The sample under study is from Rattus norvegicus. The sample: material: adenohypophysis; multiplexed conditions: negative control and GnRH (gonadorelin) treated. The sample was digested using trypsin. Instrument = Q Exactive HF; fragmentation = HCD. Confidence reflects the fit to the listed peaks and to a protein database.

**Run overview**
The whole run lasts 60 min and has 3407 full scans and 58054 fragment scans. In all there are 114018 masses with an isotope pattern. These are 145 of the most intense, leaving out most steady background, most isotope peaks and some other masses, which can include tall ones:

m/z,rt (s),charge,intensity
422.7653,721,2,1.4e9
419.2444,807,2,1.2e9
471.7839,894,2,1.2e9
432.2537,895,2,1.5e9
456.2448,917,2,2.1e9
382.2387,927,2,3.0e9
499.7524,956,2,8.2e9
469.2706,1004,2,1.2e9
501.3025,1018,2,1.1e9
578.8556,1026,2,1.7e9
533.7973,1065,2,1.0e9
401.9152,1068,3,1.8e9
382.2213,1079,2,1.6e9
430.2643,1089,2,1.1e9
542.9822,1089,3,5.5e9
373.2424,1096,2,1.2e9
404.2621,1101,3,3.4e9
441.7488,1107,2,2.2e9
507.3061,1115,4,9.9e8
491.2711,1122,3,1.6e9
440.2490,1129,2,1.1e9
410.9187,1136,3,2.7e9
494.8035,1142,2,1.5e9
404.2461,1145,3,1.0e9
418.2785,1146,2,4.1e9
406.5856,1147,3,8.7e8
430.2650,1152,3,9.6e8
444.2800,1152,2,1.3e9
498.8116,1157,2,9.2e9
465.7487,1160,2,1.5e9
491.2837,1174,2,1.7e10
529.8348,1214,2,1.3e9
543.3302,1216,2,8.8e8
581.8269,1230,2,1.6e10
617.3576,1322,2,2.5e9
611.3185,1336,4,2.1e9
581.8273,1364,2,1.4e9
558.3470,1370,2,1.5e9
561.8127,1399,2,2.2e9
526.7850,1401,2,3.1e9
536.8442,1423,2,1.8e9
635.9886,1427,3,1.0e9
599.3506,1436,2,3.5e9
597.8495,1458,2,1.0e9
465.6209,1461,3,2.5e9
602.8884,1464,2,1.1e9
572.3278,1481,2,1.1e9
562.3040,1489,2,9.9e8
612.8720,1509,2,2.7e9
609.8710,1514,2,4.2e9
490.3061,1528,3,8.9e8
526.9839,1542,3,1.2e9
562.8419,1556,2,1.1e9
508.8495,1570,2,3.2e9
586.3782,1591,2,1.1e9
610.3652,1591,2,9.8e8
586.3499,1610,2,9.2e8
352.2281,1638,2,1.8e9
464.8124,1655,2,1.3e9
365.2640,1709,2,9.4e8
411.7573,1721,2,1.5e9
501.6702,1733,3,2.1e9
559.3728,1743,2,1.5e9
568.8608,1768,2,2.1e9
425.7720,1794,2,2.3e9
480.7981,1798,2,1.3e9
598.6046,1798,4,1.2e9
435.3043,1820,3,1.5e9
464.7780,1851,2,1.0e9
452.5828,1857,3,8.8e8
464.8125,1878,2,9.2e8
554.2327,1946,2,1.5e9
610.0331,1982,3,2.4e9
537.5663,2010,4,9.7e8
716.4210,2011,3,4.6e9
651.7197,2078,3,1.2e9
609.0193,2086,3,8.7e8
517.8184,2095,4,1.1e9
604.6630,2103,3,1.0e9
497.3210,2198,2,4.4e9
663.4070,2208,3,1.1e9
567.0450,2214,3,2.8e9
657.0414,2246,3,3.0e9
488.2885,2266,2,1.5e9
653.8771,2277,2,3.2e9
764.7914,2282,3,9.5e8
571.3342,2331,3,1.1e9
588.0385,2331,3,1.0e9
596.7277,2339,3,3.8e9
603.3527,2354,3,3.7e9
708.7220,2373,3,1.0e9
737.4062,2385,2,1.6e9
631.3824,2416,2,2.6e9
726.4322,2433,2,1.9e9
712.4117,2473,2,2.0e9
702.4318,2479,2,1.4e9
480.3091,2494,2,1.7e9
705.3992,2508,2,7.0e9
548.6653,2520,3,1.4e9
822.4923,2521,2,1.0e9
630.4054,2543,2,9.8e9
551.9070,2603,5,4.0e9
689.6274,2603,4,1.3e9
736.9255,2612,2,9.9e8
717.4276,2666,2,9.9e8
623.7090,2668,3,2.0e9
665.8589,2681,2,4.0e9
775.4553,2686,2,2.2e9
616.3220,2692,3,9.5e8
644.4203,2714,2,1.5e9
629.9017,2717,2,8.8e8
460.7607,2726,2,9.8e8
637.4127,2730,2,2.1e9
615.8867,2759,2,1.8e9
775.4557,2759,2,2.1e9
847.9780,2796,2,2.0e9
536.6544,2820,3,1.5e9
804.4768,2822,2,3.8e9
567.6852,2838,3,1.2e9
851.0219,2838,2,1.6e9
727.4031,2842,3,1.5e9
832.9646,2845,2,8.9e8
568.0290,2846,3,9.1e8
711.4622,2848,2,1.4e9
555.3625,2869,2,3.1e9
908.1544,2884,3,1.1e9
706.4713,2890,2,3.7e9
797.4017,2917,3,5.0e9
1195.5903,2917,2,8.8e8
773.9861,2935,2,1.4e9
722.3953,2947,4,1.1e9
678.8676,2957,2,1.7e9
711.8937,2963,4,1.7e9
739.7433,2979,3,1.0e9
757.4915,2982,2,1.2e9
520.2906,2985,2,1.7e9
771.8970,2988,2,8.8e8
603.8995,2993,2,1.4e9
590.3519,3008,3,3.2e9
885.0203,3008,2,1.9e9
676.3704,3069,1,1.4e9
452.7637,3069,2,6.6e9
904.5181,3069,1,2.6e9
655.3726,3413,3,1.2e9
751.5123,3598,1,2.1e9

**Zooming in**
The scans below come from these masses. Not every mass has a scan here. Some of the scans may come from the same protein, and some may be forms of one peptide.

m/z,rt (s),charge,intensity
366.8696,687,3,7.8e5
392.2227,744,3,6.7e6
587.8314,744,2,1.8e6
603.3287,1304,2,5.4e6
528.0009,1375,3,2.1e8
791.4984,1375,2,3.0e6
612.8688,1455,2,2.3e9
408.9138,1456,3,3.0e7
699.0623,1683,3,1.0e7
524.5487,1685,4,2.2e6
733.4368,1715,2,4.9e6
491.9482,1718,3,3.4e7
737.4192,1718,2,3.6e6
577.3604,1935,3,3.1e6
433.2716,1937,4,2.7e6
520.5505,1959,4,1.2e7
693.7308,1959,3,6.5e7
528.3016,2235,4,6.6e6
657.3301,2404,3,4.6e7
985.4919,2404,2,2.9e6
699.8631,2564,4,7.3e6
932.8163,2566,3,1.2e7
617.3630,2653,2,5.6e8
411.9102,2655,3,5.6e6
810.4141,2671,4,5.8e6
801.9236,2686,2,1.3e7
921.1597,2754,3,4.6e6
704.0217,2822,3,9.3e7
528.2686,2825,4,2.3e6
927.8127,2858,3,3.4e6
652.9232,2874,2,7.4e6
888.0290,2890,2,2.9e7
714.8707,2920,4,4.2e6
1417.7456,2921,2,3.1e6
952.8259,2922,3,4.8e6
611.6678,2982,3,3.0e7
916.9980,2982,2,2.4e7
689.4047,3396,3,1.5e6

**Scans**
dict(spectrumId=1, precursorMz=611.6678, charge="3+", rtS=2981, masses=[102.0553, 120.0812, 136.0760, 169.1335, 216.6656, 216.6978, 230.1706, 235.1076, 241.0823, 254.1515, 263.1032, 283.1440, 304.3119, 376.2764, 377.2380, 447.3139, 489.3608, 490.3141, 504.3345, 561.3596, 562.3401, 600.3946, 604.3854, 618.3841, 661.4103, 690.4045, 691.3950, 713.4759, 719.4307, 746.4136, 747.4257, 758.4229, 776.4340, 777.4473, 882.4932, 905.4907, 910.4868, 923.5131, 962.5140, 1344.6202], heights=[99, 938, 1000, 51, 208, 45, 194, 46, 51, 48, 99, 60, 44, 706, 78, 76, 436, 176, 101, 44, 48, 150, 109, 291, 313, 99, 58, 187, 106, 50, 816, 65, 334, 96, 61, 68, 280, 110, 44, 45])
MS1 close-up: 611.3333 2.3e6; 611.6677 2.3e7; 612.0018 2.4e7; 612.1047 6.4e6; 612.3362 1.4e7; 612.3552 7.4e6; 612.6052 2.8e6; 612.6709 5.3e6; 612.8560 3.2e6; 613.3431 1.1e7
Call: (tmt)-FLQEYFDGN(deam)LK(tmt), secure
Explained peaks: 102.0553 [imm E] | 120.0812 [imm F] | 136.0760 [imm Y] | 230.1706 [whole tag] | 235.1076 [int. FD-CO] | 263.1032 [int. FD] | 376.2764 [y1] | 377.2380 [b1] | 489.3608 [y2] | 604.3854 [y3] | 618.3841 [b3] | 661.4103 [y4] | 719.4307 [a4] | 747.4257 [b4] | 758.4229 [y5-H2O] | 776.4340 [y5] | 882.4932 [a5] | 905.4907 [y6-H2O] | 910.4868 [b5] | 923.5131 [y6] | 1344.6202 [b9]

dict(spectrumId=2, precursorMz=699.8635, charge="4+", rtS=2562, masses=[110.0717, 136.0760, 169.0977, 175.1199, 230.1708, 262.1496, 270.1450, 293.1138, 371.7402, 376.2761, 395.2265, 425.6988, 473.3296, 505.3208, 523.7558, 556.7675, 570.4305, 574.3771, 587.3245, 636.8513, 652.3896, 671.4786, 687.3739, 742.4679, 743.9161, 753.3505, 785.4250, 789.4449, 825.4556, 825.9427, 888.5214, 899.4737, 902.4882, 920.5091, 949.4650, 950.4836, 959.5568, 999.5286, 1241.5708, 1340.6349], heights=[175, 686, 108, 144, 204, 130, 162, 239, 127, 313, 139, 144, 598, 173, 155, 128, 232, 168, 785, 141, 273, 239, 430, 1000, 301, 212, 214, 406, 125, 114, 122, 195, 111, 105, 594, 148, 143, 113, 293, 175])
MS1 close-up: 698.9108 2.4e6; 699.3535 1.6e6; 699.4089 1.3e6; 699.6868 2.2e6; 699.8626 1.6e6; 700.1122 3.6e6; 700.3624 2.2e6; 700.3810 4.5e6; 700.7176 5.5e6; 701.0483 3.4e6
Call: (tmt)-ELDPTNM(ox)TYITNQAAVHFEK(tmt), secure
Explained peaks: 110.0717 [imm H] | 136.0760 [imm Y] | 230.1708 [whole tag] | 376.2761 [y1] | 395.2265 [y4(2+)] | 505.3208 [y2] | 587.3245 [b3] | 636.8513 [y9(2+)] | 652.3896 [y3] | 687.3739 [y10(2+)] | 743.9161 [y11(2+)] | 785.4250 [b5] | 789.4449 [y4] | 825.4556 [y12(2+)] | 888.5214 [y5] | 899.4737 [b6] | 959.5568 [y6]

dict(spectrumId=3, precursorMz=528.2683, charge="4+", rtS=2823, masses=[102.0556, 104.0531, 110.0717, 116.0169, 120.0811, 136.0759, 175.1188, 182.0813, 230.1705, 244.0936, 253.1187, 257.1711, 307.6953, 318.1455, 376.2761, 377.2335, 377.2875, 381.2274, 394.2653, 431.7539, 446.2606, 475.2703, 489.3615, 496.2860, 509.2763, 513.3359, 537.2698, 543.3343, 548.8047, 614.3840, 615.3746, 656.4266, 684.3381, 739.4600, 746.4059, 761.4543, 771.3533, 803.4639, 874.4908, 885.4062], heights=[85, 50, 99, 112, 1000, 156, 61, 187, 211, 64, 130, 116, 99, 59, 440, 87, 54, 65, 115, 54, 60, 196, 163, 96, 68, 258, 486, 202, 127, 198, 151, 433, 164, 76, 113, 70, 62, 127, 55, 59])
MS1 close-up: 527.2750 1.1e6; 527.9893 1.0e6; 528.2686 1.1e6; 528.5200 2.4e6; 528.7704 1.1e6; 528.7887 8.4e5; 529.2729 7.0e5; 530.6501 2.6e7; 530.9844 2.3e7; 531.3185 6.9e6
Call: (tmt)-FC(cam)FSNEFSTFTHK(tmt), secure
Explained peaks: 102.0556 [imm E] | 110.0717 [imm H] | 120.0811 [imm F] | 230.1705 [whole tag] | 244.0936 [int. NE] | 257.1711 [y2(2+)] | 307.6953 [y3(2+)] | 376.2761 [y1] | 381.2274 [y4(2+)] | 431.7539 [y5(2+)] | 475.2703 [y6(2+)] | 509.2763 [a2] | 513.3359 [y2] | 537.2698 [b2] | 548.8047 [y7(2+)] | 614.3840 [y3] | 684.3381 [b3] | 761.4543 [y4] | 885.4062 [b5]

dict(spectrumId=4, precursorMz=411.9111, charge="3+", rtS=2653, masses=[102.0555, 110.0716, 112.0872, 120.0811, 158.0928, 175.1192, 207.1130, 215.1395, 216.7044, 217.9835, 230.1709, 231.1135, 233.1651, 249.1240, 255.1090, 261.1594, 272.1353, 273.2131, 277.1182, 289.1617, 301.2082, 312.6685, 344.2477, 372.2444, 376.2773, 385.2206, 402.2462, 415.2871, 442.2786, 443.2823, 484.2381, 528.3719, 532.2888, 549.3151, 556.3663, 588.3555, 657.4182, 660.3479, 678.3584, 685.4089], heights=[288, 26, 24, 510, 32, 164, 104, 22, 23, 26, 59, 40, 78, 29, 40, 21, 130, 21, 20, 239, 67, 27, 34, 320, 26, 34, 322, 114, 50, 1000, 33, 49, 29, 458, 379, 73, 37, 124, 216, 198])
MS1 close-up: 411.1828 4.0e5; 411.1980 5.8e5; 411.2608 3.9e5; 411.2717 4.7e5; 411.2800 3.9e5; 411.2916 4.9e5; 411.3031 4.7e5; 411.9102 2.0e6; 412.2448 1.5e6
Call: (tmt)-AAALEFLNR, secure
Explained peaks: 102.0555 [imm E] | 112.0872 [imm R-NH3] | 120.0811 [imm F] | 158.0928 [y1-NH3] | 175.1192 [y1] | 230.1709 [whole tag] | 233.1651 [int. FL-CO] | 249.1240 [int. EF-CO] | 261.1594 [int. FL] | 272.1353 [y2-NH3] | 273.2131 [a1] | 277.1182 [int. EF] | 289.1617 [y2] | 301.2082 [b1] | 344.2477 [a2] | 372.2444 [b2] | 385.2206 [y3-NH3] | 402.2462 [y3] | 415.2871 [a3] | 443.2823 [b3] | 528.3719 [a4] | 532.2888 [y4-NH3] | 549.3151 [y4] | 556.3663 [b4] | 657.4182 [a5] | 660.3479 [y5-H2O] | 678.3584 [y5] | 685.4089 [b5]

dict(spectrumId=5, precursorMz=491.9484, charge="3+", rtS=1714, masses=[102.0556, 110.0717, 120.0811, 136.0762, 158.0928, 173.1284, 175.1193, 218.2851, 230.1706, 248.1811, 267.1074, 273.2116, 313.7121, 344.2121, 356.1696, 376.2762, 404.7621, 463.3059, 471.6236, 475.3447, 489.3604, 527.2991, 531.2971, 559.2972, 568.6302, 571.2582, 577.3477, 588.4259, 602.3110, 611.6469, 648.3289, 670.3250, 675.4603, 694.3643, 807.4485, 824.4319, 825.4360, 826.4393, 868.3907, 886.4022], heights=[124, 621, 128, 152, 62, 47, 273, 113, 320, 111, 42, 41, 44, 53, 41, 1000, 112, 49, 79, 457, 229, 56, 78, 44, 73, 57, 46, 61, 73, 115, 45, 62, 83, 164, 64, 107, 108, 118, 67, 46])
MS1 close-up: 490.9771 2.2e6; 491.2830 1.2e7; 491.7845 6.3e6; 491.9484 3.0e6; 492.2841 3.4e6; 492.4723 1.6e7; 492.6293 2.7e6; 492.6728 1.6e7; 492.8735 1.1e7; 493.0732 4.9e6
Call: FAHTNVESLVK(tmt), secure
Explained peaks: 102.0556 [imm E] | 110.0717 [imm H] | 120.0811 [imm F] | 230.1706 [whole tag] | 356.1696 [b3] | 376.2762 [y1] | 475.3447 [y2] | 571.2582 [b5] | 588.4259 [y3] | 670.3250 [b6] | 675.4603 [y4] | 868.3907 [b8-H2O] | 886.4022 [b8]

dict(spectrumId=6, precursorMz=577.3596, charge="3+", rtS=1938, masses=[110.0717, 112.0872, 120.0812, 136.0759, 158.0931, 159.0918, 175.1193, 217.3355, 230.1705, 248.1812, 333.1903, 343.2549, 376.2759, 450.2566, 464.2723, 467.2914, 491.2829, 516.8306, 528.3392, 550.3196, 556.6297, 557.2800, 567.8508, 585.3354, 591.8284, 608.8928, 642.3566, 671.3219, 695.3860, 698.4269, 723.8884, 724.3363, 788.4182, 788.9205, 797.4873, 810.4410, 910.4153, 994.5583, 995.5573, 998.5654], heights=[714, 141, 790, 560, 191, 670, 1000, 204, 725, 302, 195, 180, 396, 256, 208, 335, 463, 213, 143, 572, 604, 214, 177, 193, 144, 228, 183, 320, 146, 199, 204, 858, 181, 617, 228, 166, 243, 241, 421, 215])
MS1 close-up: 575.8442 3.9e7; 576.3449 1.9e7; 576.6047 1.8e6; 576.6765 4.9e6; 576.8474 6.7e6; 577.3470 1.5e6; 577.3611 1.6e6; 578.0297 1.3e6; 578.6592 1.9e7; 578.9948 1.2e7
Call: (tmt)-RPLHTVVLALPER, probable
Explained peaks: 110.0717 [imm H] | 112.0872 [imm R-NH3] | 158.0931 [y1-NH3] | 175.1193 [y1] | 230.1705 [whole tag] | 467.2914 [b6(2+)] | 516.8306 [b7(2+)] | 585.3354 [y5] | 608.8928 [b9(2+)] | 698.4269 [y6] | 797.4873 [y7]

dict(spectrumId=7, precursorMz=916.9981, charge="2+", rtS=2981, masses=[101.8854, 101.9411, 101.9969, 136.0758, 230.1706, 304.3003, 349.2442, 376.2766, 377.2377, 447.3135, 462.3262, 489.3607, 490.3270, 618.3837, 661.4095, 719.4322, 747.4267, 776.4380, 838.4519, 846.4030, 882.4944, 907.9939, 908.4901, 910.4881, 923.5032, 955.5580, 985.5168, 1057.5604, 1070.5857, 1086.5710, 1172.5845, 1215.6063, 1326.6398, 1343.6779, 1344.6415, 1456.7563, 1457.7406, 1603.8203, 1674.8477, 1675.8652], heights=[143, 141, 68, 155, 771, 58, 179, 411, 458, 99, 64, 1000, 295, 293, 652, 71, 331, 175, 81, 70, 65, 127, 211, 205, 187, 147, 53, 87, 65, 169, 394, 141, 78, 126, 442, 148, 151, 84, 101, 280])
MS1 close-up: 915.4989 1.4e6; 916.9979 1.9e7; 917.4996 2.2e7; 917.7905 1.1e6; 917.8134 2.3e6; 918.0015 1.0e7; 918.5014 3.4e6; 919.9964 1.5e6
Same neutral mass as scan 1, at another charge and at about the same time. The peaks in common include scan 1's b4, b5, b9, y1, y2, y4, y5 and y6.
Call: (tmt)-FLQEYFDGN(deam)LK(tmt), secure
Explained peaks: 136.0758 [imm Y] | 230.1706 [whole tag] | 349.2442 [a1] | 376.2766 [y1] | 377.2377 [b1] | 462.3262 [a2] | 489.3607 [y2] | 490.3270 [b2] | 618.3837 [b3] | 661.4095 [y4] | 719.4322 [a4] | 747.4267 [b4] | 776.4380 [y5] | 882.4944 [a5] | 907.9939 [precursor-H2O(2+)] | 908.4901 [precursor-NH3(2+)] | 910.4881 [b5] | 923.5032 [y6] | 1057.5604 [b6] | 1086.5710 [y7] | 1172.5845 [b7] | 1215.6063 [y8] | 1343.6779 [y9] | 1344.6415 [b9] | 1456.7563 [y10]

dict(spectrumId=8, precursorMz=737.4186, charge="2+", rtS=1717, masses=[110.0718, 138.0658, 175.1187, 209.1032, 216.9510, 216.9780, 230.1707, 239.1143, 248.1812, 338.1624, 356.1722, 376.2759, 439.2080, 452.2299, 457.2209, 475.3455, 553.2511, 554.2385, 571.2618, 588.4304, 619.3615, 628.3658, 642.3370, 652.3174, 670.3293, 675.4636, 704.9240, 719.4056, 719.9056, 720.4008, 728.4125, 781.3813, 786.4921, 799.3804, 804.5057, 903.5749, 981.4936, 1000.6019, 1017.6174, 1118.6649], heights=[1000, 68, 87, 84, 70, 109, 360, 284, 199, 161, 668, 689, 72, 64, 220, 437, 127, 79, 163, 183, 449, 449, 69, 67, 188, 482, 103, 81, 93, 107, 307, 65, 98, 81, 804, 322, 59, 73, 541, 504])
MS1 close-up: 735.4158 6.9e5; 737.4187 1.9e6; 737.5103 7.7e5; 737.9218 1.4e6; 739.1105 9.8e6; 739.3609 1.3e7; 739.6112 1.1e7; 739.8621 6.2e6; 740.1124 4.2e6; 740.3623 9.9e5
The same neutral mass as scan 5, at another charge and at about the same time. The peaks in common include scan 5's b3, b5, b6, y1, y2, y3 and y4.
Call: FAHTNVESLVK(tmt), secure
Explained peaks: 110.0718 [imm H] | 209.1032 [int. AH] | 230.1707 [whole tag] | 239.1143 [int. HT] | 338.1624 [b3-H2O] | 356.1722 [b3] | 376.2759 [y1] | 439.2080 [b4-H2O] | 452.2299 [int. HTNV] | 457.2209 [b4] | 475.3455 [y2] | 553.2511 [b5-H2O] | 554.2385 [b5-NH3] | 571.2618 [b5] | 588.4304 [y3] | 619.3615 [y9-H2O(2+)] | 628.3658 [y9(2+)] | 642.3370 [a6] | 652.3174 [b6-H2O] | 670.3293 [b6] | 675.4636 [y4] | 728.4125 [precursor-H2O(2+)] | 786.4921 [y5-H2O] | 799.3804 [b7] | 804.5057 [y5] | 903.5749 [y6] | 1017.6174 [y7] | 1118.6649 [y8]

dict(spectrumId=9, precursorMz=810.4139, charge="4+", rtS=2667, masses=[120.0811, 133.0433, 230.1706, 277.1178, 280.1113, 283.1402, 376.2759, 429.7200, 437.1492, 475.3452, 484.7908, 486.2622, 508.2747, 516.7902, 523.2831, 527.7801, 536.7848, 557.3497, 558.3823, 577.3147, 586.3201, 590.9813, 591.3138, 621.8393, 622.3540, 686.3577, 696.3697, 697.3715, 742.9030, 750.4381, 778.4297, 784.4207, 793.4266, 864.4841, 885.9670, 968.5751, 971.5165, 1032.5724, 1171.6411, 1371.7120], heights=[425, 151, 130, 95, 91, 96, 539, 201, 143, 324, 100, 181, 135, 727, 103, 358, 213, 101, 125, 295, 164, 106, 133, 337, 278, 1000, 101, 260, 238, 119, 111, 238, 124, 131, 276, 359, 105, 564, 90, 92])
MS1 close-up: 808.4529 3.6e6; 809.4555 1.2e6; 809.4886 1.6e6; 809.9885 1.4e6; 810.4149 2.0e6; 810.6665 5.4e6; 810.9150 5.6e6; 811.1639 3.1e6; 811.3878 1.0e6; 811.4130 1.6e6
Call: (tmt)-AYHEQLTVAEITNAC(cam)FEPANQM(ox)VK(tmt), secure
Explained peaks: 120.0811 [imm F] | 133.0433 [imm C(cam)] | 230.1706 [whole tag] | 277.1178 [int. FE] | 283.1402 [int. PAN] | 376.2759 [y1] | 429.7200 [b5(2+)] | 437.1492 [int. C(cam)FE] | 475.3452 [y2] | 484.7908 [y7-CH4SO(2+)] | 486.2622 [b6(2+)] | 508.2747 [y7-NH3(2+)] | 516.7902 [y7(2+)] | 527.7801 [b7-H2O(2+)] | 536.7848 [b7(2+)] | 558.3823 [y3-CH4SO] | 577.3147 [b8-H2O(2+)] | 586.3201 [b8(2+)] | 621.8393 [b9(2+)] | 686.3577 [b10(2+)] | 742.9030 [b11(2+)] | 750.4381 [y4] | 784.4207 [b12-H2O(2+)] | 793.4266 [b12(2+)] | 864.4841 [y5] | 885.9670 [b14(2+)] | 968.5751 [y7-CH4SO] | 971.5165 [b6] | 1032.5724 [y7] | 1171.6411 [b8] | 1371.7120 [b10]

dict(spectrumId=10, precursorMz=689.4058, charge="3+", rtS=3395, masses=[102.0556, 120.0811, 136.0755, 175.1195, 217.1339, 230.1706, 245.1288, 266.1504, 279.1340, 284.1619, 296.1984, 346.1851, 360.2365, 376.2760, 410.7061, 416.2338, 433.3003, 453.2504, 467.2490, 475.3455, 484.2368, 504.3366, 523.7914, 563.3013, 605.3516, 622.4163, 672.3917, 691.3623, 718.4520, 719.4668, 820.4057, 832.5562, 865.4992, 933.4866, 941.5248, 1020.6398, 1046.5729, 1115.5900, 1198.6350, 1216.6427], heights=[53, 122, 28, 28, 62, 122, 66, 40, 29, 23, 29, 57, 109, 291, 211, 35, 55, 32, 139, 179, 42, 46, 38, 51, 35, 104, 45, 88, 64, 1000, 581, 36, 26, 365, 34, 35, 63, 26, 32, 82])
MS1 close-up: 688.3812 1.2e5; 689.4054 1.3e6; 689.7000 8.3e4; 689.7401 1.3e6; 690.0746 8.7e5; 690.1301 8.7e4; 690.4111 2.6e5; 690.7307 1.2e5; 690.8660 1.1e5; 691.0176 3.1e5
Call: (tmt)-ADFQEIISTLPFVK(tmt), secure
Explained peaks: 102.0556 [imm E] | 120.0811 [imm F] | 217.1339 [int. PF-CO] | 230.1706 [whole tag] | 245.1288 [int. PF] | 360.2365 [y4(2+)] | 376.2760 [y1] | 416.2338 [b2] | 475.3455 [y2] | 563.3013 [b3] | 622.4163 [y3] | 691.3623 [b4] | 719.4668 [y4] | 820.4057 [b5] | 832.5562 [y5] | 933.4866 [b6] | 1020.6398 [y7] | 1046.5729 [b7] | 1115.5900 [b8-H2O] | 1216.6427 [b9-H2O]

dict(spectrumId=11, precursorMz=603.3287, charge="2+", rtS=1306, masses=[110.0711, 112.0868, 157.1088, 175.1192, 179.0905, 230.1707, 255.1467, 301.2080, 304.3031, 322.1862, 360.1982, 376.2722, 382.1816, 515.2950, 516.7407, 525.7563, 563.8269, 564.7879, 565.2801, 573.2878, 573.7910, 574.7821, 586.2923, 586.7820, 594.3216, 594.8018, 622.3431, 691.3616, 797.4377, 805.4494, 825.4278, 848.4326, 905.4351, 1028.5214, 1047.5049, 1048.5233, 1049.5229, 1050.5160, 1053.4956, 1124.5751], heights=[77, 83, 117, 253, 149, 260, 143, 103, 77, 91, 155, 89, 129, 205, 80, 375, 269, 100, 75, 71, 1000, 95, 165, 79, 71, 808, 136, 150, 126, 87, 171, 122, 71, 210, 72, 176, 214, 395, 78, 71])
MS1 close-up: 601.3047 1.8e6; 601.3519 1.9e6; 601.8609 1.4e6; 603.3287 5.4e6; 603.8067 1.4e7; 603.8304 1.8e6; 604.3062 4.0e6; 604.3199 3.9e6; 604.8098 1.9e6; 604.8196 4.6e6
Call: (tmt)-AQSMLSSPR, outside chance
Explained peaks: 112.0868 [imm R-NH3] | 157.1088 [y1-H2O] | 175.1192 [y1] | 230.1707 [whole tag] | 255.1467 [y2-NH3] | 301.2080 [b1] | 594.3216 [precursor-H2O(2+)] | 905.4351 [y8]

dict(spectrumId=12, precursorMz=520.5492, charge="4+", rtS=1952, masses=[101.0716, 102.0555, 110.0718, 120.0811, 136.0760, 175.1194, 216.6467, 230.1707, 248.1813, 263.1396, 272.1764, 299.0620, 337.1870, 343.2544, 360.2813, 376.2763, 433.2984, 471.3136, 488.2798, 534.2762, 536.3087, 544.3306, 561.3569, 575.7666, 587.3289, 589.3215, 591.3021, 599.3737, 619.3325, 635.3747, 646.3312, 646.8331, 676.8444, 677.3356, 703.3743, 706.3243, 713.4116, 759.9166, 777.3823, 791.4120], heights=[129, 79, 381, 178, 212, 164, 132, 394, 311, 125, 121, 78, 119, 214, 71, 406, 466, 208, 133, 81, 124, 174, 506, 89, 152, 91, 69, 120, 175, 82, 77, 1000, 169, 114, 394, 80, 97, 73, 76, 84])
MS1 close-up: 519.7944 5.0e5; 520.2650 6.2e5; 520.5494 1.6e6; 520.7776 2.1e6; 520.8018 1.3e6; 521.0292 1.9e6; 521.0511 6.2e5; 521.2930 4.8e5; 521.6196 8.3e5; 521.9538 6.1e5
Call: (tmt)-MTEDNK(tmt)DLIQGK(tmt), secure
Explained peaks: 101.0716 [imm Q] | 102.0555 [imm E] | 230.1707 [whole tag] | 376.2763 [y1] | 433.2984 [y2] | 544.3306 [y3-NH3] | 561.3569 [y3] | 589.3215 [b6(2+)] | 591.3021 [b3] | 646.8331 [b7(2+)] | 703.3743 [b8(2+)] | 706.3243 [b4] | 759.9166 [b9(2+)]

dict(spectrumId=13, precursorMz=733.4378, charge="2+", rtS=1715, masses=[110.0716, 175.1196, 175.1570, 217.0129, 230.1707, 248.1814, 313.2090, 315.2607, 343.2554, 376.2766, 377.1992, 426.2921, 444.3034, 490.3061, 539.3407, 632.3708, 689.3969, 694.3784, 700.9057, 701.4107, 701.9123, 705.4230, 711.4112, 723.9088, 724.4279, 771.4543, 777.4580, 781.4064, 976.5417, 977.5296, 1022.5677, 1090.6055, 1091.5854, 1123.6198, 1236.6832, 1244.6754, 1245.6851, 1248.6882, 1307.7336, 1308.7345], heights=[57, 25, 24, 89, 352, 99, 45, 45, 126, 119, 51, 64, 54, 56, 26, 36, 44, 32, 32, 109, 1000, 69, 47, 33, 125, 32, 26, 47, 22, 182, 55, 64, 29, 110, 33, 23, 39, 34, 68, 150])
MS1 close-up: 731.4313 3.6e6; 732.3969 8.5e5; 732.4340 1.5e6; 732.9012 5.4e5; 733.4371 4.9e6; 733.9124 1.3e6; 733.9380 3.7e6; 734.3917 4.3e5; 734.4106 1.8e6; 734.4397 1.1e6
Call: (tmt)-LTGSTSSLNK(tmt), secure
Explained peaks: 230.1707 [whole tag] | 315.2607 [a1] | 343.2554 [b1] | 376.2766 [y1] | 426.2921 [b2-H2O] | 444.3034 [b2] | 689.3969 [b5] | 724.4279 [precursor-H2O(2+)] | 777.4580 [y5] | 976.5417 [b8] | 1022.5677 [y8] | 1090.6055 [b9] | 1123.6198 [y9]

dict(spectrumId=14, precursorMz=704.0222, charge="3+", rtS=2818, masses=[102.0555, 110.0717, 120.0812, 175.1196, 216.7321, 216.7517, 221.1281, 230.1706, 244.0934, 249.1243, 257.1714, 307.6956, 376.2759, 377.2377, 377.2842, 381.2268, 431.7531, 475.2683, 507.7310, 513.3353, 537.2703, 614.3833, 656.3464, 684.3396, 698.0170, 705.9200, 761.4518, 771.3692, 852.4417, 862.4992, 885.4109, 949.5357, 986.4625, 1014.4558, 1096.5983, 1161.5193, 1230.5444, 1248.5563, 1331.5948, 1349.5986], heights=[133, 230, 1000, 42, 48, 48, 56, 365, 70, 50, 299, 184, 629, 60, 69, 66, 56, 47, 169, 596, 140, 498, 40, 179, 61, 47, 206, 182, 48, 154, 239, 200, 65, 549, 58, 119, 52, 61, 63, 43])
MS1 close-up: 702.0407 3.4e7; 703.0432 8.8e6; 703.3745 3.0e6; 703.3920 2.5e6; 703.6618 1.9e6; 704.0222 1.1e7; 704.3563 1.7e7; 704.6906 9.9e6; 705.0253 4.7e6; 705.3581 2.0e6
The same neutral mass as scan 3, in a different charge state and at about the same time. The peaks in common include that scan's y2, y2(2+), y3, y3(2+), y4, y4(2+), y5(2+) and y6(2+).
Call: (tmt)-FC(cam)FSNEFSTFTHK(tmt), secure
Explained peaks: 102.0555 [imm E] | 110.0717 [imm H] | 120.0812 [imm F] | 221.1281 [int. TF-CO] | 230.1706 [whole tag] | 244.0934 [int. NE] | 249.1243 [int. TF] | 257.1714 [y2(2+)] | 307.6956 [y3(2+)] | 376.2759 [y1] | 377.2377 [b1] | 381.2268 [y4(2+)] | 431.7531 [y5(2+)] | 475.2683 [y6(2+)] | 513.3353 [y2] | 537.2703 [b2] | 614.3833 [y3] | 656.3464 [a3] | 684.3396 [b3] | 698.0170 [precursor-H2O(3+)] | 761.4518 [y4] | 771.3692 [b4] | 862.4992 [y5] | 885.4109 [b5] | 949.5357 [y6] | 986.4625 [a6] | 1014.4558 [b6] | 1096.5983 [y7] | 1161.5193 [b7] | 1230.5444 [b8-H2O] | 1248.5563 [b8] | 1331.5948 [b9-H2O] | 1349.5986 [b9]

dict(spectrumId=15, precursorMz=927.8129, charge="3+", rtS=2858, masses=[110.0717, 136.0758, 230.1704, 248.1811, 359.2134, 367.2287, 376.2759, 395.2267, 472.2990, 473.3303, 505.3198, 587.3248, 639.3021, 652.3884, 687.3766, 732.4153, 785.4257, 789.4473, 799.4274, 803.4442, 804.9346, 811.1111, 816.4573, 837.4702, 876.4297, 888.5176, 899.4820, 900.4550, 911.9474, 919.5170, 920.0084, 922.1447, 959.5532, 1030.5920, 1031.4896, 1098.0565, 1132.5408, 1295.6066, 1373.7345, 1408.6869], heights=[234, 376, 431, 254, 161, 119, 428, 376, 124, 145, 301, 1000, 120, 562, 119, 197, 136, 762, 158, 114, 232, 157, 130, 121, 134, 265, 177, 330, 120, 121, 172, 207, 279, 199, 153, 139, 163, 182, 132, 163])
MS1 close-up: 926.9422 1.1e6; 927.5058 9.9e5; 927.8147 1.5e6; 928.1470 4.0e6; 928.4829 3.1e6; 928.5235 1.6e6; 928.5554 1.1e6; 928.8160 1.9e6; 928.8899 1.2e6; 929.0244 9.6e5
Against scan 2, this peptide measures about 15.01 Da lighter. Recurring here: that scan's y1, y2, y3, y4, y4(2+), y5, y6 and y10(2+).
Call: (tmt)-ELDPTN(deam)MTYITNQAAVHFEK(tmt), secure
Explained peaks: 110.0717 [imm H] | 136.0758 [imm Y] | 230.1704 [whole tag] | 359.2134 [b1] | 376.2759 [y1] | 395.2267 [y4(2+)] | 472.2990 [b2] | 505.3198 [y2] | 587.3248 [b3] | 652.3884 [y3] | 687.3766 [y10(2+)] | 785.4257 [b5] | 789.4473 [y4] | 888.5176 [y5] | 900.4550 [b6] | 922.1447 [precursor-NH3(3+)] | 959.5532 [y6] | 1030.5920 [y7] | 1031.4896 [b7] | 1098.0565 [y17(2+)] | 1132.5408 [b8] | 1295.6066 [b9] | 1373.7345 [y10] | 1408.6869 [b10]

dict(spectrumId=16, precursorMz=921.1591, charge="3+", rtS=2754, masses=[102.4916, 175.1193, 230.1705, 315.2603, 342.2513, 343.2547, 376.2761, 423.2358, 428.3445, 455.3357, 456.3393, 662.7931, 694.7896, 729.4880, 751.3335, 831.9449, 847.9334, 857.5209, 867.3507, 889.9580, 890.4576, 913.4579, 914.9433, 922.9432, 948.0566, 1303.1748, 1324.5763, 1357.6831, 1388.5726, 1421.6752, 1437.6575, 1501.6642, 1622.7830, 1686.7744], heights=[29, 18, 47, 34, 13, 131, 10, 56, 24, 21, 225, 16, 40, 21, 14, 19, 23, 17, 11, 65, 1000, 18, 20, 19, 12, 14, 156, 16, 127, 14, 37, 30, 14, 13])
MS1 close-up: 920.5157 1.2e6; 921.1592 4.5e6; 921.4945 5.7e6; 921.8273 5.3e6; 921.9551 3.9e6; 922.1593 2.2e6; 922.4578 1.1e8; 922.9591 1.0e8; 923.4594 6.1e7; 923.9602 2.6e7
Call: (tmt)-EYDDN(deam)GEGITIFRPLHLANK(tmt), uncertain
Explained peaks: 230.1705 [whole tag] | 376.2761 [y1] | 867.3507 [b5] | 948.0566 [y15(2+)] | 1324.5763 [b10] | 1437.6575 [b11]

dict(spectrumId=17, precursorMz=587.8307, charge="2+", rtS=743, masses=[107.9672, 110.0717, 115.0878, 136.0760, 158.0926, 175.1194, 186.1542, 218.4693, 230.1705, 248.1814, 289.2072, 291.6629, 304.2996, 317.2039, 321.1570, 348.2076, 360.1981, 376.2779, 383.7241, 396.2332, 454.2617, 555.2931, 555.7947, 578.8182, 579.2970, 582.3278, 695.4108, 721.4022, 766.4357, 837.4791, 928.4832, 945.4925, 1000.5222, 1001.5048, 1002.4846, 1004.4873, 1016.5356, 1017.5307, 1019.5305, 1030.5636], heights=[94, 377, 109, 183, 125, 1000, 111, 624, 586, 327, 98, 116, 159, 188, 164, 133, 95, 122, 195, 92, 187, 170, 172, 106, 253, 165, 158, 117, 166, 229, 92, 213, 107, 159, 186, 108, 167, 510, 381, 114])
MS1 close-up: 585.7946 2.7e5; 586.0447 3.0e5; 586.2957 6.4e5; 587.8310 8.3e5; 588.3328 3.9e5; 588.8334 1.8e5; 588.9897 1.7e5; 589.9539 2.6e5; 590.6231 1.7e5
Call: (tmt)-SHQLAAYR, secure
Explained peaks: 110.0717 [imm H] | 136.0760 [imm Y] | 158.0926 [y1-NH3] | 175.1194 [y1] | 230.1705 [whole tag] | 289.2072 [a1] | 317.2039 [b1] | 321.1570 [y2-NH3] | 348.2076 [b4(2+)] | 383.7241 [b5(2+)] | 454.2617 [b2] | 578.8182 [precursor-H2O(2+)] | 582.3278 [b3] | 695.4108 [b4] | 721.4022 [y6] | 766.4357 [b5] | 837.4791 [b6]

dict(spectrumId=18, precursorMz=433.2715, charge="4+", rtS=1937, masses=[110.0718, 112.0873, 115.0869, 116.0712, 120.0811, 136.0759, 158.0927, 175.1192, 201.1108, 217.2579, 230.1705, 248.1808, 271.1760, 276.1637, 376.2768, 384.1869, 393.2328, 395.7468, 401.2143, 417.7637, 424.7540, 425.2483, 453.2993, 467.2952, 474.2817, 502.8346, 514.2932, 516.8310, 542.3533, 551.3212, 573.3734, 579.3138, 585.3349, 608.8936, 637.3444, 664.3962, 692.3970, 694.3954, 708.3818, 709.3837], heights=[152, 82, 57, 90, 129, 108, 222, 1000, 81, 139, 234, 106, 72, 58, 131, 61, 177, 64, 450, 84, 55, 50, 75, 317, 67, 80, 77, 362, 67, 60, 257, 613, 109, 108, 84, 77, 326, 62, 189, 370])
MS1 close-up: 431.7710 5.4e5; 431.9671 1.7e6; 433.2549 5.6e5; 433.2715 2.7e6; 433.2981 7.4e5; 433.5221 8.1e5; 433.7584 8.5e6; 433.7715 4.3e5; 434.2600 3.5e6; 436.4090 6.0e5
The same neutral mass as scan 6, in a different charge state and at about the same time. Shared peaks include that scan's b6(2+), b7(2+), b9(2+), y1 and y5.
Call: (tmt)-RPLHTVVLALPER, secure
Explained peaks: 110.0718 [imm H] | 112.0873 [imm R-NH3] | 158.0927 [y1-NH3] | 175.1192 [y1] | 201.1108 [y3(2+)] | 230.1705 [whole tag] | 384.1869 [y3-NH3] | 401.2143 [y3] | 417.7637 [b5(2+)] | 467.2952 [b6(2+)] | 514.2932 [y4] | 516.8310 [b7(2+)] | 573.3734 [b8(2+)] | 585.3349 [y5] | 608.8936 [b9(2+)] | 664.3962 [y12-NH3(2+)]

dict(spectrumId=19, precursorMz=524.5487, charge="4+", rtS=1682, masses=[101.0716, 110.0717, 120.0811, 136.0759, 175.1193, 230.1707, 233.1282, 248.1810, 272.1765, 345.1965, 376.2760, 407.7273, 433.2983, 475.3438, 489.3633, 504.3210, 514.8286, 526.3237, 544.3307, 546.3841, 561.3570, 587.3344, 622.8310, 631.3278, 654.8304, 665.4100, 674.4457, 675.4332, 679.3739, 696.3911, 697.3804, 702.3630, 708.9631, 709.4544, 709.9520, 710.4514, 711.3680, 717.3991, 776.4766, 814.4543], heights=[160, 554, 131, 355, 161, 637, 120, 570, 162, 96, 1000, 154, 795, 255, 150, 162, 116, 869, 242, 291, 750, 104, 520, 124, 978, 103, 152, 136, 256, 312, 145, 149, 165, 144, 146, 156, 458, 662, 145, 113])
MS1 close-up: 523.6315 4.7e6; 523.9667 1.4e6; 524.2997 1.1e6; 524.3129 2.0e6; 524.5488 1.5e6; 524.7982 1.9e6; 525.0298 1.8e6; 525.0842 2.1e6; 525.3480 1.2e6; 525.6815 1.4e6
Relative to scan 12, this peptide measures about 16.00 Da heavier. Shared peaks include scan 12's y1, y2 and y3. Shifted by that mass, divided by the ion's charge: scan 12's b7(2+) to 654.8304, b8(2+) to 711.3680.
Call: (tmt)-M(ox)TEDNK(tmt)DLIQGK(tmt), probable
Explained peaks: 101.0716 [imm Q] | 230.1707 [whole tag] | 376.2760 [y1] | 433.2983 [y2] | 544.3307 [y3-NH3] | 561.3570 [y3] | 587.3344 [int. DNK(tmt)] | 654.8304 [b7(2+)] | 674.4457 [y4] | 702.3630 [b8-H2O(2+)] | 711.3680 [b8(2+)]

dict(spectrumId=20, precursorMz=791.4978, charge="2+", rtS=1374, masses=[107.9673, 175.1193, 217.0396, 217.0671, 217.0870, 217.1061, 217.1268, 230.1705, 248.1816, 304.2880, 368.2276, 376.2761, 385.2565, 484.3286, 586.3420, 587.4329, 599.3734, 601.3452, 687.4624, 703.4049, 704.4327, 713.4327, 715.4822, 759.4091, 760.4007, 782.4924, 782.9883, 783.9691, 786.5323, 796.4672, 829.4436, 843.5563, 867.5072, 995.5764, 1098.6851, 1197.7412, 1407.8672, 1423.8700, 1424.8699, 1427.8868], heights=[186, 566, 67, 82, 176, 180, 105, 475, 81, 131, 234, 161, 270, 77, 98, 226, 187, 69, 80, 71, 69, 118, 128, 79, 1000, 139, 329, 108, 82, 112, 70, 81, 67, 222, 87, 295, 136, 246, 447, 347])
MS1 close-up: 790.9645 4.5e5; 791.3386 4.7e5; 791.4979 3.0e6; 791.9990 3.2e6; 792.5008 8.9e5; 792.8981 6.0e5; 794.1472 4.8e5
Call: (tmt)-K(tmt)QAGPASVPLR, secure
Explained peaks: 175.1193 [y1] | 230.1705 [whole tag] | 368.2276 [y3-NH3] | 385.2565 [y3] | 484.3286 [y4] | 587.4329 [b1] | 599.3734 [b8(2+)] | 704.4327 [b10(2+)] | 715.4822 [b2] | 782.4924 [precursor-H2O(2+)] | 782.9883 [precursor-NH3(2+)] | 786.5323 [b3] | 796.4672 [y8] | 843.5563 [b4] | 867.5072 [y9] | 995.5764 [y10] | 1098.6851 [b7] | 1197.7412 [b8] | 1407.8672 [b10]

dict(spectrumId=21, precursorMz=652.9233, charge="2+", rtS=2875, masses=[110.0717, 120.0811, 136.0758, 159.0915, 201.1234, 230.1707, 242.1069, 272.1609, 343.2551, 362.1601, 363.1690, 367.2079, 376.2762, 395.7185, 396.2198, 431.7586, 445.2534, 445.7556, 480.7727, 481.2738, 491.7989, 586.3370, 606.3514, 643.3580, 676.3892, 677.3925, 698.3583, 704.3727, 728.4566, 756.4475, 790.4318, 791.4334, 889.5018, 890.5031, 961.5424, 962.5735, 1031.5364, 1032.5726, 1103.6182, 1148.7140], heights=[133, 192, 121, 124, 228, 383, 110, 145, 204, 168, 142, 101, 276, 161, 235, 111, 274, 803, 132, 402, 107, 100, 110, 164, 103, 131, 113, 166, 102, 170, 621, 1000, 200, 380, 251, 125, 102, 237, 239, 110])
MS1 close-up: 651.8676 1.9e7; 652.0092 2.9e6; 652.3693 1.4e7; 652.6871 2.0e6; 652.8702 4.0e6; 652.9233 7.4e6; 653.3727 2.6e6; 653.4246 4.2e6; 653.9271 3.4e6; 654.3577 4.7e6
Call: (tmt)-LVC(cam)LLTK(tmt), probable
Explained peaks: 230.1707 [whole tag] | 343.2551 [b1] | 376.2762 [y1] | 962.5735 [y6]

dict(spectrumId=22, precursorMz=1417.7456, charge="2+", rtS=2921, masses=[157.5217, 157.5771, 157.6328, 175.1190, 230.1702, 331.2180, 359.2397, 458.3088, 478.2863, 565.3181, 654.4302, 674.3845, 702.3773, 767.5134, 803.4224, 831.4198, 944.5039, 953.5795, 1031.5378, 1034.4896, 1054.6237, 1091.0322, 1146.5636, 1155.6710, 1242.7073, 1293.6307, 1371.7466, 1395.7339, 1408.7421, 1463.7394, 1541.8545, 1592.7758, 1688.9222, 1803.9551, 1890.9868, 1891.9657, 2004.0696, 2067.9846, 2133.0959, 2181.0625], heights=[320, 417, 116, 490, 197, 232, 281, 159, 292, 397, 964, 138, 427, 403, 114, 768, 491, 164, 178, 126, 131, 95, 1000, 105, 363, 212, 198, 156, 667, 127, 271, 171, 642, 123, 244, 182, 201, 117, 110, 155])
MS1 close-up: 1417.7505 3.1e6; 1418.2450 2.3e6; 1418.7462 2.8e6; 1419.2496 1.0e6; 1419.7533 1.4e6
Call: (tmt)-TFSHELSDFGLESTTGEIPVVAIR, secure
Explained peaks: 175.1190 [y1] | 230.1702 [whole tag] | 331.2180 [b1] | 359.2397 [y3] | 458.3088 [y4] | 478.2863 [b2] | 565.3181 [b3] | 654.4302 [y6] | 674.3845 [a4] | 702.3773 [b4] | 767.5134 [y7] | 803.4224 [a5] | 831.4198 [b5] | 944.5039 [b6] | 953.5795 [y9] | 1031.5378 [b7] | 1034.4896 [b17(2+)] | 1054.6237 [y10] | 1091.0322 [b18(2+)] | 1146.5636 [b8] | 1155.6710 [y11] | 1242.7073 [y12] | 1293.6307 [b9] | 1371.7466 [y13] | 1408.7421 [precursor-H2O(2+)] | 1463.7394 [b11] | 1541.8545 [y15] | 1592.7758 [b12] | 1688.9222 [y16] | 1803.9551 [y17] | 1890.9868 [y18] | 2004.0696 [y19] | 2067.9846 [b17] | 2133.0959 [y20] | 2181.0625 [b18]

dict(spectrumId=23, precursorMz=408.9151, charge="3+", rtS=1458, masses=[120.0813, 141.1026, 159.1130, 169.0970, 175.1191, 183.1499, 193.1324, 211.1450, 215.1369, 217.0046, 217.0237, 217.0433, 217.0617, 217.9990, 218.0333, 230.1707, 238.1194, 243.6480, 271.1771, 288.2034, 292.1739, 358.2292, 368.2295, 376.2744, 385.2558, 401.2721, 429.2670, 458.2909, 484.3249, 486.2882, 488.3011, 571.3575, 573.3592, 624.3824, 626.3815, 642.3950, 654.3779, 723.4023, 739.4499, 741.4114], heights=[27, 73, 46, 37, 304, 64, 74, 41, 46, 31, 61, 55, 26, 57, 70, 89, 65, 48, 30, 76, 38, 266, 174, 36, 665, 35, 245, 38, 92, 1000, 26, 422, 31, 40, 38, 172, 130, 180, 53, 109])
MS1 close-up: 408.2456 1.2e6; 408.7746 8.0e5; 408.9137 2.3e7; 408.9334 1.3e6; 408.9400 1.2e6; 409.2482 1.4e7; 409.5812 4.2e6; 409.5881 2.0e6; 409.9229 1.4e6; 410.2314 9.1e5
Against scan 20, the neutral mass is about 357.26 Da lighter. Recurring here: scan 20's y1, y3 and y4. Moved by the same mass: scan 20's b2 to 358.2292 (b1 here), b3 to 429.2670 (b2 here), b4 to 486.2882 (b3 here), b7 to 741.4114 (b6 here).
Call: (tmt)-QAGPASVPLR, secure
Explained peaks: 141.1026 [int. PA-CO] | 169.0970 [int. PA] | 175.1191 [y1] | 183.1499 [int. PL-CO] | 193.1324 [y3(2+)] | 211.1450 [int. PL] | 230.1707 [whole tag] | 271.1771 [y2-NH3] | 288.2034 [y2] | 358.2292 [b1] | 368.2295 [y3-NH3] | 385.2558 [y3] | 401.2721 [a2] | 429.2670 [b2] | 458.2909 [a3] | 484.3249 [y4] | 486.2882 [b3] | 571.3575 [y5] | 624.3824 [y6-H2O] | 626.3815 [a5] | 642.3950 [y6] | 654.3779 [b5] | 723.4023 [b6-H2O] | 739.4499 [y7] | 741.4114 [b6]

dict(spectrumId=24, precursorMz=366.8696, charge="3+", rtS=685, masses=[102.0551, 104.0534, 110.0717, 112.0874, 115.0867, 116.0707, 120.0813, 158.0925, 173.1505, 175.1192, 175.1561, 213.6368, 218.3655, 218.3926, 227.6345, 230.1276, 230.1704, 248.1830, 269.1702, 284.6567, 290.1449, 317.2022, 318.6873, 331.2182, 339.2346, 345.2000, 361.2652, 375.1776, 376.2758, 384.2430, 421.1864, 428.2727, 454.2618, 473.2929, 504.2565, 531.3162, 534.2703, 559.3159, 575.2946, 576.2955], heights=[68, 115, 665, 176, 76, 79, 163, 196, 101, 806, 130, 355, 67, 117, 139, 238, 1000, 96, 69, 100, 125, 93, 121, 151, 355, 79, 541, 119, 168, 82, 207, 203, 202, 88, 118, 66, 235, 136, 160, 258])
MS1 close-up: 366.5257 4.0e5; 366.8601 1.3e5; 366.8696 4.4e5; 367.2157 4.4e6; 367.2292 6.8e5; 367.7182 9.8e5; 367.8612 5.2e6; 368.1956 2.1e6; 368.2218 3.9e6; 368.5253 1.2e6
Call: (tmt)-TPHEVMR, uncertain
Explained peaks: 102.0551 [imm E] | 104.0534 [imm M] | 110.0717 [imm H] | 112.0874 [imm R-NH3] | 158.0925 [y1-NH3] | 175.1192 [y1] | 230.1704 [whole tag] | 331.2182 [b1] | 428.2727 [b2] | 534.2703 [y4]

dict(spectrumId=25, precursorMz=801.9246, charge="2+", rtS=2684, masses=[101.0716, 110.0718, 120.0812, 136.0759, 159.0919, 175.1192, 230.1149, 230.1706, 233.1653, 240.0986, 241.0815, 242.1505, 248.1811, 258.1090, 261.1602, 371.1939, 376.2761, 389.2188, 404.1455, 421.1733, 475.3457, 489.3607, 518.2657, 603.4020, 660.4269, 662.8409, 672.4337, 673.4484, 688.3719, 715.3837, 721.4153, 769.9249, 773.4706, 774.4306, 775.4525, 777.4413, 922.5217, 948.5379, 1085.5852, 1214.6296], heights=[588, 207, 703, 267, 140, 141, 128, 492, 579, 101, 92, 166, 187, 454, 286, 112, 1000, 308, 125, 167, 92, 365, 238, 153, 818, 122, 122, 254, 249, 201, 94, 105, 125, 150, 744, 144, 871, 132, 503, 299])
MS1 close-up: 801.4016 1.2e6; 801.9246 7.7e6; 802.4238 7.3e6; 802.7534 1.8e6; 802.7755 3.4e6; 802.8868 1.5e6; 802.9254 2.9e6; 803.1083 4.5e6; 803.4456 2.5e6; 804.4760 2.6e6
Call: FLQEYFDGNLK(tmt), secure
Explained peaks: 101.0716 [imm Q] | 120.0812 [imm F] | 136.0759 [imm Y] | 230.1149 [int. QE-CO] | 230.1706 [whole tag] | 233.1653 [a2] | 240.0986 [int. QE-H2O] | 242.1505 [int. LQ] | 258.1090 [int. QE] | 261.1602 [b2] | 371.1939 [int. LQE] | 376.2761 [y1] | 389.2188 [b3] | 421.1733 [int. QEY] | 489.3607 [y2] | 518.2657 [b4] | 603.4020 [y3] | 660.4269 [y4] | 662.8409 [y9-H2O(2+)] | 775.4525 [y5] | 922.5217 [y6] | 1085.5852 [y7] | 1214.6296 [y8]

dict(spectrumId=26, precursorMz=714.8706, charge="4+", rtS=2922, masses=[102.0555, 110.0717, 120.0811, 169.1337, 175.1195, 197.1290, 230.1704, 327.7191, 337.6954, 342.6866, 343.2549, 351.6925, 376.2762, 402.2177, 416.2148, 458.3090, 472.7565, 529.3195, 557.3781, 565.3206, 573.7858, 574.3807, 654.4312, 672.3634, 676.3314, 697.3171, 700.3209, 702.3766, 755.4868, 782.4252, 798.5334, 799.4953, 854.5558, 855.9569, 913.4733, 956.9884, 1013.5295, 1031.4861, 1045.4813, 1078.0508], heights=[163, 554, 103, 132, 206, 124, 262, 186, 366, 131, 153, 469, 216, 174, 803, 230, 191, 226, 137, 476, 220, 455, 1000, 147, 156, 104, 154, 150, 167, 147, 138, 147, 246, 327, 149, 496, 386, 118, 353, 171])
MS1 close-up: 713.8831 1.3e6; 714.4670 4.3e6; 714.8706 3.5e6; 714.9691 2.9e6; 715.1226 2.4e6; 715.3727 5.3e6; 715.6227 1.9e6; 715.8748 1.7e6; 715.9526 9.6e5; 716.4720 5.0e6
Against scan 22, this peptide measures about 21.98 Da heavier. Shared peaks include scan 22's b3, b4, y1, y4 and y6. Moved by the same mass, divided by the ion's charge: that scan's b17(2+) to 1045.4813.
Call: (tmt)-TFSHELSDFGLESTTGEIPVVAIR, carrying a sodium ion in place of a proton (+21.982 Da) at an undetermined site, probable
Explained peaks: 102.0555 [imm E] | 110.0717 [imm H] | 120.0811 [imm F] | 169.1337 [int. PV-CO] | 175.1195 [y1] | 197.1290 [int. PV] | 230.1704 [whole tag] | 327.7191 [y6(2+)] | 342.6866 [b4-H2O(2+)] | 351.6925 [b4(2+)] | 416.2148 [b5(2+)] | 458.3090 [y4] | 472.7565 [b6(2+)] | 557.3781 [y5] | 565.3206 [b3] | 573.7858 [b8(2+)] | 654.4312 [y6] | 702.3766 [b4] | 782.4252 [y15(2+)] | 855.9569 [y16(2+)] | 913.4733 [y17(2+)] | 956.9884 [y18(2+)] | 1013.5295 [y19(2+)] | 1045.4813 [b17(2+)] | 1078.0508 [y20(2+)]

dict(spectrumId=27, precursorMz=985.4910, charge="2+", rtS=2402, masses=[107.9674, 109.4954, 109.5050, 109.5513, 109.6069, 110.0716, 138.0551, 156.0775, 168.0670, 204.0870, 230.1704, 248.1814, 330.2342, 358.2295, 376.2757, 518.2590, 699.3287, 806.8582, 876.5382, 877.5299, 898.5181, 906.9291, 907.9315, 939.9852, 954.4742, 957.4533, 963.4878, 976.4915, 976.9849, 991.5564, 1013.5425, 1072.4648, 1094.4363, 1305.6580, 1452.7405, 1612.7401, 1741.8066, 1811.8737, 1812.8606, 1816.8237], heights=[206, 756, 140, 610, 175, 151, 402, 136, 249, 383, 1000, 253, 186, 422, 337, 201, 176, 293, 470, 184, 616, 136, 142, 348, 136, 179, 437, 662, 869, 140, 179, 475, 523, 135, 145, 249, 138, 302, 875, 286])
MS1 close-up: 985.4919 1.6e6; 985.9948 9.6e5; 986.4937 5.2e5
Call: (tmt)-QC(cam)FYEDITQGTK(tmt) with a sodium ion in place of a proton (+21.982 Da) (unlocalised), probable
Explained peaks: 230.1704 [whole tag] | 330.2342 [a1] | 358.2295 [b1] | 376.2757 [y1] | 518.2590 [b2] | 876.5382 [y6] | 976.4915 [precursor-H2O(2+)] | 976.9849 [precursor-NH3(2+)] | 991.5564 [y7] | 1094.4363 [b6] | 1305.6580 [y9] | 1452.7405 [y10] | 1612.7401 [y11]

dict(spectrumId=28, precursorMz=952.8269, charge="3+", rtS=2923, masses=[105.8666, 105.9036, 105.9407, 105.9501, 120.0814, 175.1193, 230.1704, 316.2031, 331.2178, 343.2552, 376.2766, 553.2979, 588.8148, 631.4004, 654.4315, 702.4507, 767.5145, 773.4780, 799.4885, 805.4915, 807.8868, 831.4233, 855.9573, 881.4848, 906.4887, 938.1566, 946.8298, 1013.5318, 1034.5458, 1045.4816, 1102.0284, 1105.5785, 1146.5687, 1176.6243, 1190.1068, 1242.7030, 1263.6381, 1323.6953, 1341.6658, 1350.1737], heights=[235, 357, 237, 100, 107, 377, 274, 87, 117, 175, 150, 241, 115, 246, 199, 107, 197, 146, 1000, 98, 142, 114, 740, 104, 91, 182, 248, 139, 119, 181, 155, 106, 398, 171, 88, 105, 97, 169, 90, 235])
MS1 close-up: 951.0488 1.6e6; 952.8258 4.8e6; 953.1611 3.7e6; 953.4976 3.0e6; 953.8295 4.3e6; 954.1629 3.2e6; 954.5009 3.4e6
Call: (tmt)-TFSHELSDFGLESTTGEIPVVAIR with a sodium ion in place of a proton (+21.982 Da); the site is not settled, uncertain
Explained peaks: 120.0814 [imm F] | 175.1193 [y1] | 230.1704 [whole tag] | 331.2178 [b1] | 654.4315 [y6] | 767.5145 [y7] | 807.8868 [b12(2+)] | 831.4233 [b5] | 855.9573 [y16(2+)] | 946.8298 [precursor-H2O(3+)] | 1013.5318 [y19(2+)] | 1045.4816 [b17(2+)] | 1102.0284 [b18(2+)] | 1146.5687 [b8] | 1190.1068 [y22(2+)] | 1242.7030 [y12] | 1263.6381 [y23(2+)] | 1341.6658 [b23(2+)]

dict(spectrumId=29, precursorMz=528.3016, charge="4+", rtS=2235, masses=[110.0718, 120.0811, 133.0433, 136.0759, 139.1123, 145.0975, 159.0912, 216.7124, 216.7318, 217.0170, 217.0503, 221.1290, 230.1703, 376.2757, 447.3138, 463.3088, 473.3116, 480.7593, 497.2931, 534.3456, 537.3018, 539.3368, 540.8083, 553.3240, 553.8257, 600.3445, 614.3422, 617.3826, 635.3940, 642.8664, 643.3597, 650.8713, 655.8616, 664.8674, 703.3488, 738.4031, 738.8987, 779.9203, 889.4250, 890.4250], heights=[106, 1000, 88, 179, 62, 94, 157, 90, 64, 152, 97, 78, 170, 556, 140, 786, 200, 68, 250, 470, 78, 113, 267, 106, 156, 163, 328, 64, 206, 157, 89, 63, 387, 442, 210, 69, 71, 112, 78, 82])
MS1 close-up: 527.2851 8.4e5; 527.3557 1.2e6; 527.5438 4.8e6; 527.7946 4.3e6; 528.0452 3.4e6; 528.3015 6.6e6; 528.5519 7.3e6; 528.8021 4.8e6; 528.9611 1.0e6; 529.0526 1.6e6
Call: (tmt)-K(tmt)QYDSFTFTASK(tmt), secure
Explained peaks: 120.0811 [imm F] | 136.0759 [imm Y] | 230.1703 [whole tag] | 376.2757 [y1] | 463.3088 [y2] | 497.2931 [b4(2+)] | 534.3456 [y3] | 540.8083 [b5(2+)] | 614.3422 [b6(2+)] | 617.3826 [y4-H2O] | 635.3940 [y4] | 655.8616 [b7-H2O(2+)] | 664.8674 [b7(2+)] | 738.4031 [b8(2+)] | 738.8987 [b8(2+) iso1] | 779.9203 [b9-H2O(2+)]

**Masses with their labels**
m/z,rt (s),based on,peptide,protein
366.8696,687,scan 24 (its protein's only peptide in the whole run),(tmt)-TPHEVMR (only a guess),"Sav1, if the peptide is right (rests on one peptide)"
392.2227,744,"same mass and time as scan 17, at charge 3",(tmt)-SHQLAAYR,Tanc1
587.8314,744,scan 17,(tmt)-SHQLAAYR,Tanc1
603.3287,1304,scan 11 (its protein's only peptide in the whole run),(tmt)-AQSMLSSPR (only a guess),"Atp6v0e2, if the peptide is right (rests on one peptide)"
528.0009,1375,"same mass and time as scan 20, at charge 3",(tmt)-K(tmt)QAGPASVPLR,Pdia3
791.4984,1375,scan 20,(tmt)-K(tmt)QAGPASVPLR,Pdia3
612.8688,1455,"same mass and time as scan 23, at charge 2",(tmt)-QAGPASVPLR,Pdia3
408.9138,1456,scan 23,(tmt)-QAGPASVPLR,Pdia3
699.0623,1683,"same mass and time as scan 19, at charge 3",(tmt)-M(ox)TEDNK(tmt)DLIQGK(tmt),Pdia3
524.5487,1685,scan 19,(tmt)-M(ox)TEDNK(tmt)DLIQGK(tmt),Pdia3
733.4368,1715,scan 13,(tmt)-LTGSTSSLNK(tmt),Exoc1
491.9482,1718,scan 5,FAHTNVESLVK(tmt),Pdia3
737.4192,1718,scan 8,FAHTNVESLVK(tmt),Pdia3
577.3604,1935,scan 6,(tmt)-RPLHTVVLALPER,Ccm2
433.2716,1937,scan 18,(tmt)-RPLHTVVLALPER,Ccm2
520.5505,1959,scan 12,(tmt)-MTEDNK(tmt)DLIQGK(tmt),Pdia3
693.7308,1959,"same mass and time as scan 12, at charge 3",(tmt)-MTEDNK(tmt)DLIQGK(tmt),Pdia3
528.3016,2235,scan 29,(tmt)-K(tmt)QYDSFTFTASK(tmt),Tmed7
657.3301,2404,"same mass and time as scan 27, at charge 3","(tmt)-QC(cam)FYEDITQGTK(tmt) and a sodium ion in place of a proton (+21.982 Da), position not fixed by the fragments",Tmed7
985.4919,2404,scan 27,(tmt)-QC(cam)FYEDITQGTK(tmt) with a sodium ion in place of a proton (+21.982 Da) (unlocalised),Tmed7
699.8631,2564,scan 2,(tmt)-ELDPTNM(ox)TYITNQAAVHFEK(tmt),Stip1
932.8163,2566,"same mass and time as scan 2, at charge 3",(tmt)-ELDPTNM(ox)TYITNQAAVHFEK(tmt),Stip1
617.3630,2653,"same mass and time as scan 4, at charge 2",(tmt)-AAALEFLNR,Stip1
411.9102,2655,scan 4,(tmt)-AAALEFLNR,Stip1
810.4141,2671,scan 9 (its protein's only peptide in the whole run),(tmt)-AYHEQLTVAEITNAC(cam)FEPANQM(ox)VK(tmt),Tuba1c (rests on one peptide)
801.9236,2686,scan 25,FLQEYFDGNLK(tmt),Pdia3
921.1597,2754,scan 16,(tmt)-EYDDN(deam)GEGITIFRPLHLANK(tmt) (uncertain),"Pdia3, if the peptide is right"
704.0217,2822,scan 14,(tmt)-FC(cam)FSNEFSTFTHK(tmt),Tmed7
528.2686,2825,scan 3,(tmt)-FC(cam)FSNEFSTFTHK(tmt),Tmed7
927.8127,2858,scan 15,(tmt)-ELDPTN(deam)MTYITNQAAVHFEK(tmt),Stip1
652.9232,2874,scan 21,(tmt)-LVC(cam)LLTK(tmt),Tanc1
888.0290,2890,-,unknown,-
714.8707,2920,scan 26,"(tmt)-TFSHELSDFGLESTTGEIPVVAIR, carrying a sodium ion in place of a proton (+21.982 Da) at an undetermined site",Pdia3
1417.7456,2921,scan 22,(tmt)-TFSHELSDFGLESTTGEIPVVAIR,Pdia3
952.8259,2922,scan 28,(tmt)-TFSHELSDFGLESTTGEIPVVAIR with a sodium ion in place of a proton (+21.982 Da) (unlocalised) (only a guess),"Pdia3, if the peptide is right"
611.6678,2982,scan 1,(tmt)-FLQEYFDGN(deam)LK(tmt),Pdia3
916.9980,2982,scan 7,(tmt)-FLQEYFDGN(deam)LK(tmt),Pdia3
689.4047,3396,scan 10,(tmt)-ADFQEIISTLPFVK(tmt),Tanc1

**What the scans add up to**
- Scans 1, 5, 7, 8, 12, 19, 20, 22, 23, 25 and 26: 6 peptides of Protein disulfide-isomerase A3 (Pdia3, P11598). These scans cover residues 130-140, 184-194, 247-258, 306-329 and 352-362 of its 505 residues. Scans 16 and 28 may belong here too.
- Scans 2, 4 and 15: 2 peptides of Stress-induced-phosphoprotein 1 (Stip1, O35814). These scans cover residues 79-87 and 253-272 of its 543 residues.
- Scans 3, 14, 27 and 29: 3 peptides of Transmembrane emp24 domain-containing protein 7 (Tmed7, D3ZTX0). These scans cover residues 49-60, 93-104 and 110-122 of its 226 residues.
- Scans 10, 17 and 21: 3 peptides of Protein TANC1 (Tanc1, Q6F6B3). These scans cover residues 522-529, 621-634 and 973-979 of its 1849 residues.